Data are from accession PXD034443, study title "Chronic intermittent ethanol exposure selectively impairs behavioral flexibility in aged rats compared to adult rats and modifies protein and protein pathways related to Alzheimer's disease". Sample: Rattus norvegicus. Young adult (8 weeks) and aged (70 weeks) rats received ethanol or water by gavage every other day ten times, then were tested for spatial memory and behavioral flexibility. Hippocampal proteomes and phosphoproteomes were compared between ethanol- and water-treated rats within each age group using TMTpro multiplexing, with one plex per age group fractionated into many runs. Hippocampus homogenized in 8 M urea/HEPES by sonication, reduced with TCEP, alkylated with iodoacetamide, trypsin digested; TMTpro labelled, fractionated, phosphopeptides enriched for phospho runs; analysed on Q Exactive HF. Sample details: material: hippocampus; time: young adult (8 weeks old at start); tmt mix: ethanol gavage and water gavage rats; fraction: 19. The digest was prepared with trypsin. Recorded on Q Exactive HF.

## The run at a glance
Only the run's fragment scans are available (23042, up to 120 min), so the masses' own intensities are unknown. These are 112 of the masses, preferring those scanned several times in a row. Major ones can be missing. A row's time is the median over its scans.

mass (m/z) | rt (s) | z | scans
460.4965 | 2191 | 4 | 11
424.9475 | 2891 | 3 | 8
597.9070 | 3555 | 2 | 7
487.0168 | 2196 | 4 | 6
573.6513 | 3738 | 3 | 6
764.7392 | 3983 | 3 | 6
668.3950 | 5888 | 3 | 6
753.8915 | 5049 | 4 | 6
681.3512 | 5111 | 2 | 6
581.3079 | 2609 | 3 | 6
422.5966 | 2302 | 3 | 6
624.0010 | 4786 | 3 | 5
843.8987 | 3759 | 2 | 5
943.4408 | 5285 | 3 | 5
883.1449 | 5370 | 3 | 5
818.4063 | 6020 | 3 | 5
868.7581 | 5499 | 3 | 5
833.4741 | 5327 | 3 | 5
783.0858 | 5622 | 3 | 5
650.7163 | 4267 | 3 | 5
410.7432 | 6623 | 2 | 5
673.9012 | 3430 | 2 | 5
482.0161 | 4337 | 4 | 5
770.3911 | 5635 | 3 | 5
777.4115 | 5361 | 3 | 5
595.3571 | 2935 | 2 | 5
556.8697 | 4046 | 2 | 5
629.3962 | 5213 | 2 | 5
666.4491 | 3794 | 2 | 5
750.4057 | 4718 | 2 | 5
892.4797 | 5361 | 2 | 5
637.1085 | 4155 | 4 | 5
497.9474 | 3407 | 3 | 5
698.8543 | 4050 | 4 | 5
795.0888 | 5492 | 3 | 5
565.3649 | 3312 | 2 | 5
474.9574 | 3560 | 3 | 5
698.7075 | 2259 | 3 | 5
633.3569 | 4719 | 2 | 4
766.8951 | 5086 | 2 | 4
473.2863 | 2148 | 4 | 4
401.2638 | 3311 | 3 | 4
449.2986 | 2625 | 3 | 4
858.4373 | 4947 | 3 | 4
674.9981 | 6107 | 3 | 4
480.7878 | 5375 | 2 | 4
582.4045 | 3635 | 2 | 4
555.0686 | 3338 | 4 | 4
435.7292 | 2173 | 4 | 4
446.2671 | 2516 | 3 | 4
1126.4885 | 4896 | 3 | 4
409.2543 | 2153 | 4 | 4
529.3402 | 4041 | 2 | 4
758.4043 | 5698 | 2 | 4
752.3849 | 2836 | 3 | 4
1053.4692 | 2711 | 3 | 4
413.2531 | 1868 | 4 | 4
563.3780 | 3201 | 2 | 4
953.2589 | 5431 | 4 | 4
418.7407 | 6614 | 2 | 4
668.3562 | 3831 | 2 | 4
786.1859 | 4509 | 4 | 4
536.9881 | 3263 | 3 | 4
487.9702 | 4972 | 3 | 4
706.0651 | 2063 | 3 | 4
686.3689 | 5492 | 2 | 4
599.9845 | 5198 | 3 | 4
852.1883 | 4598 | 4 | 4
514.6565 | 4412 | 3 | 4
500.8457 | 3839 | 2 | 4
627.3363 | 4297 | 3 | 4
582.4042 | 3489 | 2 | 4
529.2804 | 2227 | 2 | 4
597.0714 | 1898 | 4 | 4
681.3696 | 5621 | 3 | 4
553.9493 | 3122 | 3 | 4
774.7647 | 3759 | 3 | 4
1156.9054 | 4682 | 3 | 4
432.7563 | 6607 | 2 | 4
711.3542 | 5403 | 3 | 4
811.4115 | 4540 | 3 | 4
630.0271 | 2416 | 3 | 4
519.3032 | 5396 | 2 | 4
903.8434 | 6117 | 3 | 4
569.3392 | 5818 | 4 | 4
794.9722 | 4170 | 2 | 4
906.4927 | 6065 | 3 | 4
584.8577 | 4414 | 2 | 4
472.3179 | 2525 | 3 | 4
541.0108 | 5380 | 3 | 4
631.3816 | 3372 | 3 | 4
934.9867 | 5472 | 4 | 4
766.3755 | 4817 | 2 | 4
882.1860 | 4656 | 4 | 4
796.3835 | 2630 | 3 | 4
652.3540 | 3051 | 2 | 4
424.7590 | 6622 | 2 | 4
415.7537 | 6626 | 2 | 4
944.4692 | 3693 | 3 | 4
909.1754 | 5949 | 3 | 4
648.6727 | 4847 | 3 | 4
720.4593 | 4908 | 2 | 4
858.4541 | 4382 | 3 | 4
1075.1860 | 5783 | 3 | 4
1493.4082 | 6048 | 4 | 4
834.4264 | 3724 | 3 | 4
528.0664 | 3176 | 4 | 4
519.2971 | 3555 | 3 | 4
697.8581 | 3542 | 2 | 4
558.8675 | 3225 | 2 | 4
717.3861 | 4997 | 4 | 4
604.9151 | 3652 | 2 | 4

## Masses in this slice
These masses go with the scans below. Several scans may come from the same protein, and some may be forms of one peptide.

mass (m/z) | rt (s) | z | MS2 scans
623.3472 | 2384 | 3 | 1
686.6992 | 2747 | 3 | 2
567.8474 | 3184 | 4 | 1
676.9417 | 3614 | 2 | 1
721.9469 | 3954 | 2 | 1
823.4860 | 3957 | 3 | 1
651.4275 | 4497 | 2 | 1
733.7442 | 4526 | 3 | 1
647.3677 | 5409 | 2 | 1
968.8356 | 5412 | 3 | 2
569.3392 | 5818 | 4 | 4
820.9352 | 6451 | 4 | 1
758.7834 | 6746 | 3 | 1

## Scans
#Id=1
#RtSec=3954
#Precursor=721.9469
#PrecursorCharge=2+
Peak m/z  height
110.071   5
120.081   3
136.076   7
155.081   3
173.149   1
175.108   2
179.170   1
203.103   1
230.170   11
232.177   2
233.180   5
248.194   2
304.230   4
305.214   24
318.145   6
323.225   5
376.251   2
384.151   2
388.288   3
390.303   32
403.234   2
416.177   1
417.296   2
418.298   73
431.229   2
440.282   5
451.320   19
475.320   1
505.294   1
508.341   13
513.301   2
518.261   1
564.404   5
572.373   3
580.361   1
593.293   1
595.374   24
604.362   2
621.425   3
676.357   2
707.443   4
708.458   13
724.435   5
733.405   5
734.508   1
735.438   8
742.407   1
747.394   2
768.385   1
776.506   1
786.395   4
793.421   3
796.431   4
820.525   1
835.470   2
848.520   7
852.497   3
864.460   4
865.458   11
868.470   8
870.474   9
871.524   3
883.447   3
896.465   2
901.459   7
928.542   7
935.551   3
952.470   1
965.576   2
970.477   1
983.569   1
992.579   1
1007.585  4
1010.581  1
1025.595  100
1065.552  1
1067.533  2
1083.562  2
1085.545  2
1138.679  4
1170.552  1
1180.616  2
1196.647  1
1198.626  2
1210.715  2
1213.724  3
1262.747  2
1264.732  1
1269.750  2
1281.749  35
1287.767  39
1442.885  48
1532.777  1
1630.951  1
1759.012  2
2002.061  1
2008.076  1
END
Ranking:
1. [TMTpro]-LPGYLSGK[TMTpro] - 99%
Assignments:
imm. Y	136.08
int PG	155.08
whole tag	305.21
int PGY	318.15
a_1	390.30
b_1	418.30
int PGYL	431.23
y_1	451.32
y_2	508.34
y_7²⁺	513.30
int PGYLS	518.26
b_3	572.37
y_3	595.37
a_4	707.44
y_4	708.46
b_4	735.44
a_5	820.53
b_5	848.52
y_5	871.52
y_6	928.54
b_6	935.55
b_7	992.58
y_7-H2O	1007.59
y_7	1025.60
precursor	1442.89

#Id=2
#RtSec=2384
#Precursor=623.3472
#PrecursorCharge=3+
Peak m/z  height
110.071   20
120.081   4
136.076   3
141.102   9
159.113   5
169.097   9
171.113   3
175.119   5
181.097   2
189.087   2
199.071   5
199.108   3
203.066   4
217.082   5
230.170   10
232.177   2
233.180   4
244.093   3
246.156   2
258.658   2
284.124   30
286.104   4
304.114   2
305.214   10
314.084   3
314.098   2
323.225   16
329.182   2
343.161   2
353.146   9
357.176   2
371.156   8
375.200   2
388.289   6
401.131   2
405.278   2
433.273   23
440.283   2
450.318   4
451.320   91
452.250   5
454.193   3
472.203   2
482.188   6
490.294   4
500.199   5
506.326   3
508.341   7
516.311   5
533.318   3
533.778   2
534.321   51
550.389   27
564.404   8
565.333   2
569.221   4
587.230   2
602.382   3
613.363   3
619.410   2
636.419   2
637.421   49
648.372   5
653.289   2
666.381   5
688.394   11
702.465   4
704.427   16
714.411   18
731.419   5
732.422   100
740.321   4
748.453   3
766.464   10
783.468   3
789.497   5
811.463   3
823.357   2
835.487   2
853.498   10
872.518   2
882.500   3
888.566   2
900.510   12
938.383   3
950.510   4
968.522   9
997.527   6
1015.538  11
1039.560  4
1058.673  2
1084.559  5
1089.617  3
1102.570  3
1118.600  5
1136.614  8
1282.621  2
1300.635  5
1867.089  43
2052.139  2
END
Ranking:
1. [TMTpro]-QTPTPADSESVK[TMTpro] - 99%
Assignments:
int PA-CO	141.10
int PA	169.10
int TP-CO	171.11
int TP-H2O	181.10
int SE-CO	189.09
int SE-H2O	199.07
int TP	199.11
int DS	203.07
int SE	217.08
int PAD	284.12
int SES-H2O	286.10
int SES	304.11
whole tag	305.21
int PADS	371.16
a_1	405.28
b_1	433.27
y_1	451.32
int PADSE	500.20
a_2	506.33
b_2-H2O	516.31
b_2	534.32
y_2	550.39
int PADSES	587.23
b_3-H2O	613.36
y_3-H2O	619.41
y_3	637.42
a_4	704.43
b_4-H2O	714.41
b_4	732.42
y_4-H2O	748.45
y_4	766.46
b_5-H2O	811.46
y_5-H2O	835.49
y_5	853.50
a_6	872.52
b_6-H2O	882.50
b_6	900.51
y_6-H2O	950.51
y_6	968.52
b_7-H2O	997.53
b_7	1015.54
y_7	1039.56
b_8-H2O	1084.56
b_8	1102.57
y_8-H2O	1118.60
y_8	1136.61
b_10-H2O	1300.64

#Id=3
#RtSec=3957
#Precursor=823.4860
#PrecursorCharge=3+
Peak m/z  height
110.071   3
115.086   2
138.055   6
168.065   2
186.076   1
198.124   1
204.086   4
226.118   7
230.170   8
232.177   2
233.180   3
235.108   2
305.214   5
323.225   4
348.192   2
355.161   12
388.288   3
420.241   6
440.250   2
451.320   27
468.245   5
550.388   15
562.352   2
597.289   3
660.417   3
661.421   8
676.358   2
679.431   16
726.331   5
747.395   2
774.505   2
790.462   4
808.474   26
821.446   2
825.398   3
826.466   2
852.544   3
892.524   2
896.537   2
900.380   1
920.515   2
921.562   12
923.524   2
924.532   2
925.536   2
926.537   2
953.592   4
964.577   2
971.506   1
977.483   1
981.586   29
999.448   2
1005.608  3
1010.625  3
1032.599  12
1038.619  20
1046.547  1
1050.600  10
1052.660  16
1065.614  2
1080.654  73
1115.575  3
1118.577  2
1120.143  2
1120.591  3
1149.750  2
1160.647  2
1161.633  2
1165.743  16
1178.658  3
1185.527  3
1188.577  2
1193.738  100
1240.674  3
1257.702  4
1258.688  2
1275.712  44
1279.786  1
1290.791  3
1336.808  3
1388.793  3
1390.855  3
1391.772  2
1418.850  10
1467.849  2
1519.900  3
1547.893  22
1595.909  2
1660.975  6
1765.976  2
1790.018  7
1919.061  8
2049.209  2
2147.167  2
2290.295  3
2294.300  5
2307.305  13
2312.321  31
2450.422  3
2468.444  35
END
Ranking:
1. [TMTpro]-DK[TMTpro]EVIPQEIEEVK[TMTpro] - 99%
Assignments:
int PQ-CO	198.12
int PQ	226.12
whole tag	305.21
int PQE	355.16
b_1	420.24
y_1	451.32
int IPQE	468.25
y_2	550.39
int K[TMTpro]E	562.35
int PQEIE	597.29
y_3-H2O	661.42
y_3	679.43
int PQEIEE	726.33
int K[TMTpro]EVI	774.51
y_4-H2O	790.46
y_4	808.47
b_2	852.54
y_5	921.56
a_3	953.59
b_3	981.59
y_6-H2O	1032.60
y_6	1050.60
a_4	1052.66
b_4	1080.65
y_7-H2O	1160.65
y_7-NH3	1161.63
a_5	1165.74
y_7	1178.66
b_5	1193.74
y_8-H2O	1257.70
y_8-NH3	1258.69
y_8	1275.71
b_6	1290.79
y_9	1388.79
a_7	1390.86
b_7	1418.85
a_8	1519.90
b_8	1547.89
b_9	1660.98
b_10	1790.02
b_11	1919.06
y_12	2049.21
precursor	2468.44

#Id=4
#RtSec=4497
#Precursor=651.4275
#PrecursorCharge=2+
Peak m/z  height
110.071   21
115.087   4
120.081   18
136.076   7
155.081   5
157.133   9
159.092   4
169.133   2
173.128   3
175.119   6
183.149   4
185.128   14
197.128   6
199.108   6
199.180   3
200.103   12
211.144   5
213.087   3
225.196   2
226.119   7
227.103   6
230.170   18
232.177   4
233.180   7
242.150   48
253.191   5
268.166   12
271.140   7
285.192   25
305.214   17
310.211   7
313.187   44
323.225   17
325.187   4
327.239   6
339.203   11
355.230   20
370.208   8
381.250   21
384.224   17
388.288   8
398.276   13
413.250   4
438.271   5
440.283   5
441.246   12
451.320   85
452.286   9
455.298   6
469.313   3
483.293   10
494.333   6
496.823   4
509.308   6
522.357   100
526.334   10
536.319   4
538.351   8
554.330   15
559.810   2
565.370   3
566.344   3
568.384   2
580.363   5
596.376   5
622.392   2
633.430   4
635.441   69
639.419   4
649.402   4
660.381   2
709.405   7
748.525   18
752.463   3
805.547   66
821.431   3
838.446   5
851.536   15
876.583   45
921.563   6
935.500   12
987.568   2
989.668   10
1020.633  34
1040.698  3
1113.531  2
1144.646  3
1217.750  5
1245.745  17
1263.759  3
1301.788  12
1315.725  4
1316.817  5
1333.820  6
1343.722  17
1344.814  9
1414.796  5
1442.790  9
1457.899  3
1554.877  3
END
Ranking:
1. LAGALAGLIAK[TMTpro] - 99%
Assignments:
a_2	157.13
b_2	185.13
int AGA	200.10
b_3	242.15
a_4	285.19
whole tag	305.21
b_4	313.19
y_1	451.32
y_2	522.36
a_7	526.33
b_7-H2O	536.32
b_7	554.33
y_3	635.44
b_8-H2O	649.40
y_4	748.53
y_5	805.55
b_10	851.54
y_6	876.58
y_7	989.67

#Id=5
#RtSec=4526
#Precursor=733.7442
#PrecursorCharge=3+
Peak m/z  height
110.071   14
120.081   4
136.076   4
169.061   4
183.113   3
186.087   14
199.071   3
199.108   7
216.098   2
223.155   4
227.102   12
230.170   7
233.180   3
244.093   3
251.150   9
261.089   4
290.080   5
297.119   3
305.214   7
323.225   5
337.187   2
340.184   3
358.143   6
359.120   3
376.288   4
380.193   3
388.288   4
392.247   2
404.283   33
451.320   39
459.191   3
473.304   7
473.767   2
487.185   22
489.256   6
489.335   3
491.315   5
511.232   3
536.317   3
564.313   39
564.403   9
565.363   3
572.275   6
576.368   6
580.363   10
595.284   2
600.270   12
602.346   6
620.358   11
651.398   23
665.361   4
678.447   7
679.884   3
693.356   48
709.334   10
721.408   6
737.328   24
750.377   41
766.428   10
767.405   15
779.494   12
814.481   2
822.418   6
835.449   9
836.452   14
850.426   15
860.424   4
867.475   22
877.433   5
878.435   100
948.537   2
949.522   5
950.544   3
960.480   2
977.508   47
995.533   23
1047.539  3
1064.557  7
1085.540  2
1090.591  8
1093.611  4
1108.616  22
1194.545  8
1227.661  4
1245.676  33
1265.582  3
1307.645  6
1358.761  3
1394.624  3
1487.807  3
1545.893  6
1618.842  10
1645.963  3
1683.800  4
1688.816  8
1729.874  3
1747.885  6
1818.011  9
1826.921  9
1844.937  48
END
Ranking:
1. [TMTpro]-SVETNIDQDITNLK[TMTpro] via the M+1 peak - 90%
Assignments:
whole tag	305.21
b_1	392.25
y_1	451.32
b_2-H2O	473.30
b_2	491.32
y_2	564.40
b_3-H2O	602.35
b_3	620.36
y_3	678.45
b_4	721.41
y_4	779.49
b_5	835.45
b_5 M+1	836.45
b_6	948.54

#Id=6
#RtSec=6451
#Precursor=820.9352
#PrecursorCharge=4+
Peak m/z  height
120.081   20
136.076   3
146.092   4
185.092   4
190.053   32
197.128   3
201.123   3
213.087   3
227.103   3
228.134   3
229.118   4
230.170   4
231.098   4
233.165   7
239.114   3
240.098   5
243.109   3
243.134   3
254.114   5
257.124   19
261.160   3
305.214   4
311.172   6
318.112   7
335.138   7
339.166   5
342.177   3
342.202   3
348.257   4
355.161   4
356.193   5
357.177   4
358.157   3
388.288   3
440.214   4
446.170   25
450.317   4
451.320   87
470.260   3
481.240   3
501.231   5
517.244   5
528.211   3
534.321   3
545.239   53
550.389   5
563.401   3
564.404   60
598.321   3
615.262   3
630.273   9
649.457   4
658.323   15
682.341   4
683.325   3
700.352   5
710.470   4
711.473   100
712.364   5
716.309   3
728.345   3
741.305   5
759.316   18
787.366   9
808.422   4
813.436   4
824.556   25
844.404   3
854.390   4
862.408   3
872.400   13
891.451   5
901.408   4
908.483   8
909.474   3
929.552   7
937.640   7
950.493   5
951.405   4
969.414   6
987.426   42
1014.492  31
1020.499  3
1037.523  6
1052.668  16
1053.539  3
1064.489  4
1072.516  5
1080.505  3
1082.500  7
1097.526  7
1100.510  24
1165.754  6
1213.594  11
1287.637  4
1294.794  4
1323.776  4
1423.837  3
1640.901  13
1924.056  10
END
Ranking:
1. [Acetyl]-M[Oxidation]QQVLENLTELPSSTGAEEIDLIFLK[TMTpro] - 99%
Assignments:
imm. F	120.08
int PS	185.09
b_1	190.05
int ID-CO	201.12
int TE-H2O	213.09
int QV	228.13
int ID	229.12
int TE	231.10
int IF-CO	233.17
int LE	243.13
b_2-CH4SO	254.11
int QQ	257.12
int IF	261.16
whole tag	305.21
b_2	318.11
int LEN-H2O	339.17
int VLE	342.20
int QQV	356.19
int LEN	357.18
b_3	446.17
y_1	451.32
int QVLE	470.26
b_4-CH4SO	481.24
int PSSTGA	501.23
a_4	517.24
b_4-NH3	528.21
b_4	545.24
y_2	564.40
b_5	658.32
y_3	711.47
b_6	787.37
y_4	824.56
b_7	901.41
y_5	937.64
b_8-CH4SO	950.49
b_8	1014.49
y_6	1052.67
b_9-H2O	1097.53
y_7	1165.75
y_8	1294.79
y_9	1423.84
y_15	1924.06

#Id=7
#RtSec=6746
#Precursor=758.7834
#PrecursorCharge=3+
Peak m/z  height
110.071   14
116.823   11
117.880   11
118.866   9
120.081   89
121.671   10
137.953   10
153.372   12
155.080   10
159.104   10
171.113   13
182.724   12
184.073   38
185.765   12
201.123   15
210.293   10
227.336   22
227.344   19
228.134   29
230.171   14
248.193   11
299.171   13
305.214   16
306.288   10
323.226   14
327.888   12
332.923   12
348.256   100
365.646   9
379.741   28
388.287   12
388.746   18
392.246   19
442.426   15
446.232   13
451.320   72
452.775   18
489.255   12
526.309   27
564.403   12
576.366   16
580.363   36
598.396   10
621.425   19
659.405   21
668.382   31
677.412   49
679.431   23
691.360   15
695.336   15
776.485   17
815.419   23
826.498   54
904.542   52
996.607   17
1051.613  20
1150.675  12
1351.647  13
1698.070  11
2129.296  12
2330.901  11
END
Ranking:
1. [TMTpro]-SALTVQFVQGIFVEK[TMTpro] - 99%
Assignments:
imm. F	120.08
int QGI	299.17
whole tag	305.21
b_1	392.25
y_1	451.32
b_3	576.37
y_2	580.36
b_4-H2O	659.41
b_4	677.41
y_3	679.43
b_5	776.49
y_4	826.50
b_6	904.54
y_6	996.61
b_7	1051.61
b_8	1150.68

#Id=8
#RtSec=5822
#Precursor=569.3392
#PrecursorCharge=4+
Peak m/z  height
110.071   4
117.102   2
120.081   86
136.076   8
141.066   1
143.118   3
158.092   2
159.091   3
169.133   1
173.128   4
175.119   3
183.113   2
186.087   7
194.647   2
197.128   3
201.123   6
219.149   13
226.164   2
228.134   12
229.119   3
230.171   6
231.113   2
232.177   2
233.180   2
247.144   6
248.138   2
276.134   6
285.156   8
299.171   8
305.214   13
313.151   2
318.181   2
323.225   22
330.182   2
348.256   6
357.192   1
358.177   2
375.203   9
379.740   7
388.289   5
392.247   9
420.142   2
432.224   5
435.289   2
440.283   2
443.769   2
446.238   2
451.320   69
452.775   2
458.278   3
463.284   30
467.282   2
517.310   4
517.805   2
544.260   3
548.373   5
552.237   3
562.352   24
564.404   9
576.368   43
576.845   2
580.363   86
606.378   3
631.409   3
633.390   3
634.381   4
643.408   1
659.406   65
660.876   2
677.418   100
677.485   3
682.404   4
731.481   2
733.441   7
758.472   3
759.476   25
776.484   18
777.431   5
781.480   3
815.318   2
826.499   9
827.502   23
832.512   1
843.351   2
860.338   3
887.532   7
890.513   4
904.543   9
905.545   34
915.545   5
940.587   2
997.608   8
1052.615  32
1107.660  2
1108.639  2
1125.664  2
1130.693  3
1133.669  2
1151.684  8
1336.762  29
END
Same neutral mass as scan 7, in a different charge state, but 15 min earlier. Shared peaks include that scan's b_1, b_3, b_4, b_5, b_6, y_1, y_2 and y_4.
Ranking:
1. [TMTpro]-SALTVQFVQGIFVEK[TMTpro] - 99%
Assignments:
imm. F	120.08
int QG-CO	158.09
int TV-CO	173.13
int TV-H2O	183.11
int QG	186.09
int TV	201.12
int FV-CO	219.15
y_1²⁺	226.16
int VQ	228.13
int VE	229.12
int FV	247.14
int QF-CO	248.14
int QF	276.13
int VQG	285.16
int QGI	299.17
whole tag	305.21
int GIF	318.18
int VQF	375.20
b_1	392.25
int FVQG	432.22
a_2	435.29
int QGIF	446.24
y_1	451.32
b_2	463.28
a_3	548.37
y_2-H2O	562.35
b_3	576.37
y_2	580.36
b_4-H2O	659.41
b_4	677.42
b_5-H2O	758.47
b_5	776.48
y_4	826.50
b_6	904.54

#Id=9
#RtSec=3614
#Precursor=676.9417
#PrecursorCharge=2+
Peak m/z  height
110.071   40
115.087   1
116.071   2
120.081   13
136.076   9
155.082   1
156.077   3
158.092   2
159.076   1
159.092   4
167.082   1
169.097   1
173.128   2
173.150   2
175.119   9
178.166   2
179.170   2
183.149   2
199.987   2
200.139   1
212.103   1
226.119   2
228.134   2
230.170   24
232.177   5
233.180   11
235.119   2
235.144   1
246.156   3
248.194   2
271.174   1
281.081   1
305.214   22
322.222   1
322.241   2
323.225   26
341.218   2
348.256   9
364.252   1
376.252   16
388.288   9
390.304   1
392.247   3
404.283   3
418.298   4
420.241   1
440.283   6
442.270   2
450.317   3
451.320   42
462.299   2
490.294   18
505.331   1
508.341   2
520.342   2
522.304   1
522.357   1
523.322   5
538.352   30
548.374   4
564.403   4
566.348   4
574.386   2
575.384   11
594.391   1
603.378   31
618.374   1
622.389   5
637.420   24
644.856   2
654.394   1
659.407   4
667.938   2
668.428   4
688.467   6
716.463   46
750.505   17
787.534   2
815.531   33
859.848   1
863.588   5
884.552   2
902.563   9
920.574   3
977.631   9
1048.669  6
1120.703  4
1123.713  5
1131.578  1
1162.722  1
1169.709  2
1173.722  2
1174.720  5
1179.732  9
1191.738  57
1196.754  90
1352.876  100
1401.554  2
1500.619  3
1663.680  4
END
Ranking:
1. [TMTpro]-ANLLVSK[TMTpro] - 99%
Assignments:
whole tag	305.21
int NLL	341.22
a_1	348.26
b_1	376.25
y_1	451.32
a_2	462.30
b_2	490.29
y_2-H2O	520.34
y_2	538.35
a_3	575.38
b_3	603.38
y_3	637.42
precursor-H2O²⁺	667.94
precursor-NH3²⁺	668.43
a_4	688.47
b_4	716.46
y_4	750.51
a_5	787.53
b_5	815.53
y_5	863.59
b_6-H2O	884.55
b_6	902.56
y_6	977.63
precursor	1352.88

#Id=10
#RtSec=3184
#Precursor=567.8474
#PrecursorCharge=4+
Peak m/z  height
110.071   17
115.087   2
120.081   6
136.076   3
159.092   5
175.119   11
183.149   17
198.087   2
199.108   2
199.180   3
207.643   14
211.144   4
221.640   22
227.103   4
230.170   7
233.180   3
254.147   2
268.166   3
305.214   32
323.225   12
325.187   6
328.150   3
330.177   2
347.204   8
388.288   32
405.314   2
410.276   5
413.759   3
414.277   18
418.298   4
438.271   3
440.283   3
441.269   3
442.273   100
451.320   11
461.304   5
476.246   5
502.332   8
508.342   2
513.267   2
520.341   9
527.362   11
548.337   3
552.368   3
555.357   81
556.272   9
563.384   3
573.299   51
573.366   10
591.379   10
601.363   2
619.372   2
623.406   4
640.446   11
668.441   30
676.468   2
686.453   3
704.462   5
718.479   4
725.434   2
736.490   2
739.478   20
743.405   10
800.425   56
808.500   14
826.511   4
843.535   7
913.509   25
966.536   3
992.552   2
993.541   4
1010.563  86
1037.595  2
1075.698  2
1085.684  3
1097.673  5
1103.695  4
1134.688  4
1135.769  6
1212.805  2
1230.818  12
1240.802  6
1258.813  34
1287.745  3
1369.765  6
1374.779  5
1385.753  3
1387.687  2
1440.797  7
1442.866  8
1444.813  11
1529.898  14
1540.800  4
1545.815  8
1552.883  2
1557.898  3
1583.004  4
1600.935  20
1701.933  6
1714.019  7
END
Ranking:
1. [TMTpro]-HLLASK[TMTpro]PLGGLPETAR - 99%
Assignments:
imm. H	110.07
y_1	175.12
int PL-CO	183.15
int PE-CO	199.11
int PL	211.14
b_1²⁺	221.64
int PE	227.10
int PLG	268.17
whole tag	305.21
int PLGG	325.19
int PET	328.15
y_3-NH3	330.18
y_3	347.20
b_5²⁺	413.76
a_1	414.28
int PLGGL	438.27
b_1	442.27
y_4	476.25
int SK[TMTpro]-H2O	502.33
int SK[TMTpro]	520.34
a_2	527.36
b_2	555.36
y_5-NH3	556.27
y_5	573.30
int ASK[TMTpro]-H2O	573.37
int ASK[TMTpro]	591.38
a_3	640.45
b_3	668.44
int LASK[TMTpro]	704.46
b_4	739.48
y_7	743.41
y_8	800.43
b_5-H2O	808.50
b_5	826.51
y_9	913.51
y_10-H2O	992.55
y_10-NH3	993.54
y_10	1010.56
precursor²⁺	1134.69
a_6	1230.82
b_6-H2O	1240.80
b_6	1258.81
y_11	1442.87
y_12	1529.90
b_10	1583.00
y_13	1600.94
y_14	1714.02

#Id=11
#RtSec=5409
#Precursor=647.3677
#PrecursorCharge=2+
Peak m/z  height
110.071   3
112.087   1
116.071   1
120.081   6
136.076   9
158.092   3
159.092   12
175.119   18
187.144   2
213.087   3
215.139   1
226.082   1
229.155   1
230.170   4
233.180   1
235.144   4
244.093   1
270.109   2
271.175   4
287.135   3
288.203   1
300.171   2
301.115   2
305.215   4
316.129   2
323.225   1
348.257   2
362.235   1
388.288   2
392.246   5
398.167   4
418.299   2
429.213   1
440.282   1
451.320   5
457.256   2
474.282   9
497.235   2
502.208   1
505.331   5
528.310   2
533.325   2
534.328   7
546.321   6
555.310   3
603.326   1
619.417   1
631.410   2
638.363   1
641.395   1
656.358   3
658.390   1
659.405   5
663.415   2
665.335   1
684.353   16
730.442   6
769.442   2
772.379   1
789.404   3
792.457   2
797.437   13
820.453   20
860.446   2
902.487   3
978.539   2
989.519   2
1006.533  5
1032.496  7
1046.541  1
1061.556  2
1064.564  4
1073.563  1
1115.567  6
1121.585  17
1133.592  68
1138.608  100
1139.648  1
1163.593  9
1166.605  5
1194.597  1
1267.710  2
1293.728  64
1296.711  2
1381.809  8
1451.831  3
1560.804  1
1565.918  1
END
Ranking:
1. [TMTpro]-SLWEWLR - 99%
Assignments:
imm. R-NH3	112.09
y_1-NH3	158.09
imm. W	159.09
y_1	175.12
y_2-NH3	271.18
y_2	288.20
whole tag	305.22
b_1	392.25
y_3-NH3	457.26
y_3	474.28
b_2	505.33
y_4	603.33
precursor-H2O²⁺	638.36
a_3	663.42
y_5-NH3	772.38
y_5	789.40
a_4	792.46
b_4	820.45
y_6	902.49
a_5	978.54
b_5	1006.53
precursor	1293.73

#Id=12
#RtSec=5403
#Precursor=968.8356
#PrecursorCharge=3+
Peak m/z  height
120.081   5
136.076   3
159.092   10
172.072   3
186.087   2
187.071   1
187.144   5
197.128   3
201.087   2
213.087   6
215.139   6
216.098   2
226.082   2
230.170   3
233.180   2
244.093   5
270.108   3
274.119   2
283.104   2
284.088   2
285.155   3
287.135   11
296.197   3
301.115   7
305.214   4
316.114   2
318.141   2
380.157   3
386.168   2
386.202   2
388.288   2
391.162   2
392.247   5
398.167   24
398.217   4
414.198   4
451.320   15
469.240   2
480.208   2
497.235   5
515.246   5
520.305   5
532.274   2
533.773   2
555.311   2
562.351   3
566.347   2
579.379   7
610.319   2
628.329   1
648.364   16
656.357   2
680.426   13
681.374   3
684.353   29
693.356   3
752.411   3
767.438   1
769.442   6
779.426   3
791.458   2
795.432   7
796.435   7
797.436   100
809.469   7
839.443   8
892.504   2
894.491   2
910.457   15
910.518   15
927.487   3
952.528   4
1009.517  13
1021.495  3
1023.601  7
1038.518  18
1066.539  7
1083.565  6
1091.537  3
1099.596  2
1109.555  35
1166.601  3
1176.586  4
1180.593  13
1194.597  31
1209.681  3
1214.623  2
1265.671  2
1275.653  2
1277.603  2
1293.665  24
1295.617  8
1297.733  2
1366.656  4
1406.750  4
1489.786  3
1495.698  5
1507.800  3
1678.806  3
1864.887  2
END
Ranking:
1. [TMTpro]-SQQFDQAADAELSWITETQK[TMTpro] - 99%
Assignments:
imm. F	120.08
imm. W	159.09
whole tag	305.21
int DAE	316.11
int DQAA	386.17
int QFD	391.16
b_1	392.25
y_1	451.32
b_2	520.31
y_2-NH3	562.35
y_2	579.38
b_3	648.36
y_3	680.43
a_4	767.44
y_4-H2O	791.46
b_4	795.43
y_11-H2O²⁺	796.44
y_4	809.47
y_5-H2O	892.50
b_5	910.46
y_5	910.52
b_6-NH3	1021.50
y_6	1023.60
b_6	1038.52
b_7-H2O	1091.54
b_7	1109.56
b_8	1180.59
y_7	1209.68
b_9-H2O	1277.60
b_9	1295.62
b_10	1366.66
b_11	1495.70

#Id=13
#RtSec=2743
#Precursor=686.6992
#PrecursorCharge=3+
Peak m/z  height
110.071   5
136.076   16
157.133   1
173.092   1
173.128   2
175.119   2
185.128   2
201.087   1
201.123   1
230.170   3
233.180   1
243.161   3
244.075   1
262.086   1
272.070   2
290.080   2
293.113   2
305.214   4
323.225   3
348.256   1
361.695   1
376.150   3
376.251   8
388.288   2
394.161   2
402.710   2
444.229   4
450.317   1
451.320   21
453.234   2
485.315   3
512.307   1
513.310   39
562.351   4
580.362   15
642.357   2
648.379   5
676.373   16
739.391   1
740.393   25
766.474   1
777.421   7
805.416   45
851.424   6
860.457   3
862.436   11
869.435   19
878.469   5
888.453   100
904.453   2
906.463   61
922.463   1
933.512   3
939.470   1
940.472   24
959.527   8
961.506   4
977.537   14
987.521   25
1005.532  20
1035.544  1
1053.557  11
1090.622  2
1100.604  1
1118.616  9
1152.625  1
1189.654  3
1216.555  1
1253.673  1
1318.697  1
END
Ranking:
1. [TMTpro]-AHYETVLAEC[Carbamidomethyl]EK[TMTpro] - 99%
Assignments:
imm. H	110.07
imm. Y	136.08
int LA-CO	157.13
int AE-CO	173.09
int TV-CO	173.13
int LA	185.13
int AE	201.09
int TV	201.12
int EC[Carbamidomethyl]-CO	262.09
int EC[Carbamidomethyl]-H2O	272.07
int EC[Carbamidomethyl]	290.08
int YE	293.11
whole tag	305.21
a_1	348.26
y_3-H2O²⁺	361.70
int YET-H2O	376.15
b_1	376.25
int YET	394.16
y_1	451.32
a_2	485.32
b_2	513.31
y_2-H2O	562.35
y_2	580.36
a_3	648.38
b_3	676.37
y_3	740.39
a_4	777.42
b_4	805.42
y_4-H2O	851.42
y_4	869.44
a_5	878.47
b_5-H2O	888.45
b_5	906.46
y_5-H2O	922.46
y_5	940.47
a_6	977.54
b_6-H2O	987.52
b_6	1005.53
y_6-H2O	1035.54
y_6	1053.56
a_7	1090.62
b_7-H2O	1100.60
b_7	1118.62
y_7	1152.63
b_8	1189.65
y_8	1253.67
b_9	1318.70

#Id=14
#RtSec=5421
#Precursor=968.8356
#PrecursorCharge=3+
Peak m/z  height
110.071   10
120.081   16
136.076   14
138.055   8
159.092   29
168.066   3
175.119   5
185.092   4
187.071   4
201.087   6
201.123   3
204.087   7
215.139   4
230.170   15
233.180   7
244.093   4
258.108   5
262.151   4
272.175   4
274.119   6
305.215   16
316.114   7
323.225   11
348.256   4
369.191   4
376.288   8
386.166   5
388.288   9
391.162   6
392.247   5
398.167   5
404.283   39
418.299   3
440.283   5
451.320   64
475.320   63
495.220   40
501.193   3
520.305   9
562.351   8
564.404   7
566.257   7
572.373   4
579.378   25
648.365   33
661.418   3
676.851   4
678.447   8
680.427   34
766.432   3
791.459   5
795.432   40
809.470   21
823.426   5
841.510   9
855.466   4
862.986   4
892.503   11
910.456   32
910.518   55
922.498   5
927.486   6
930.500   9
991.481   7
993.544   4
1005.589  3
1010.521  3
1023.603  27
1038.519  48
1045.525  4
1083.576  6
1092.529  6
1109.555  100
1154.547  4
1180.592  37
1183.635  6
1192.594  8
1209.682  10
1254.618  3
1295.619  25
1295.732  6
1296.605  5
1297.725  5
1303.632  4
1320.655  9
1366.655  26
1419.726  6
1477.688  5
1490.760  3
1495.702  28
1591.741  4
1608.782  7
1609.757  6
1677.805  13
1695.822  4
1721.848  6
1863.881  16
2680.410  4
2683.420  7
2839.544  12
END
Same precursor as scan 12 and at about the same time. Recurring here: that scan's b_11, y_1, y_2, y_3, y_4, y_5, y_6 and y_7.
Ranking:
1. [TMTpro]-SQQFDQAADAELSWITETQK[TMTpro] - 99%
Assignments:
imm. F	120.08
imm. W	159.09
int AD	187.07
int AE	201.09
int LS	201.12
int IT	215.14
int DQ	244.09
int AAD	258.11
int SW	274.12
whole tag	305.22
int DAE	316.11
int DQAA	386.17
int QFD	391.16
b_1	392.25
y_1	451.32
b_2	520.31
y_2-NH3	562.35
y_2	579.38
b_3	648.37
y_3	680.43
y_4-H2O	791.46
b_4	795.43
y_4	809.47
y_5-H2O	892.50
b_5	910.46
y_5	910.52
y_6-H2O	1005.59
a_6	1010.52
y_6	1023.60
b_6	1038.52
b_7-NH3	1092.53
b_7	1109.56
b_8	1180.59
y_7	1209.68
b_9	1295.62
b_10	1366.66
b_11-H2O	1477.69
b_11	1495.70
b_12	1608.78
b_13-H2O	1677.81
b_13	1695.82
b_14-H2O	1863.88

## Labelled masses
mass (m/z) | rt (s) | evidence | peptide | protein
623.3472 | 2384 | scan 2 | [TMTpro]-QTPTPADSESVK[TMTpro] | Dst
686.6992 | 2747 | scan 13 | [TMTpro]-AHYETVLAEC[Carbamidomethyl]EK[TMTpro] | Dst
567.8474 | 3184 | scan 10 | [TMTpro]-HLLASK[TMTpro]PLGGLPETAR | Dst
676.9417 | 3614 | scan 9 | [TMTpro]-ANLLVSK[TMTpro] | Dst
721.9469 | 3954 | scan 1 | [TMTpro]-LPGYLSGK[TMTpro] | Dst
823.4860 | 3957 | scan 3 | [TMTpro]-DK[TMTpro]EVIPQEIEEVK[TMTpro] | Dst
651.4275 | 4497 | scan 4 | LAGALAGLIAK[TMTpro] | Dst
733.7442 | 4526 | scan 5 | [TMTpro]-SVETNIDQDITNLK[TMTpro] via the M+1 peak | Dst
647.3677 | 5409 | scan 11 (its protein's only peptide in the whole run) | [TMTpro]-SLWEWLR | Rtn4rl1 (rests on one peptide)
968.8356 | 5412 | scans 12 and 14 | [TMTpro]-SQQFDQAADAELSWITETQK[TMTpro] | Dst
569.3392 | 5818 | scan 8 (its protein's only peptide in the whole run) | [TMTpro]-SALTVQFVQGIFVEK[TMTpro] | Rap1a (or a close relative) (rests on one peptide)
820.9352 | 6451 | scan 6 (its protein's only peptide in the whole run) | [Acetyl]-M[Oxidation]QQVLENLTELPSSTGAEEIDLIFLK[TMTpro] | Pals2 (rests on one peptide)
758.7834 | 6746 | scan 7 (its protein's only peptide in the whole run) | [TMTpro]-SALTVQFVQGIFVEK[TMTpro] | Rap1a (or a close relative) (rests on one peptide)

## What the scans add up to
- Scans 1, 2, 3, 4, 5, 9, 10, 12, 13 and 14: 9 peptides of Dystonin (Dst, A0A8I5ZQD4). These scans cover residues 3990-4001, 4634-4645, 5923-5942, 6601-6616, 6653-6666, 7119-7129, 7151-7163, 7238-7244 and 7584-7591 of its 7701 residues.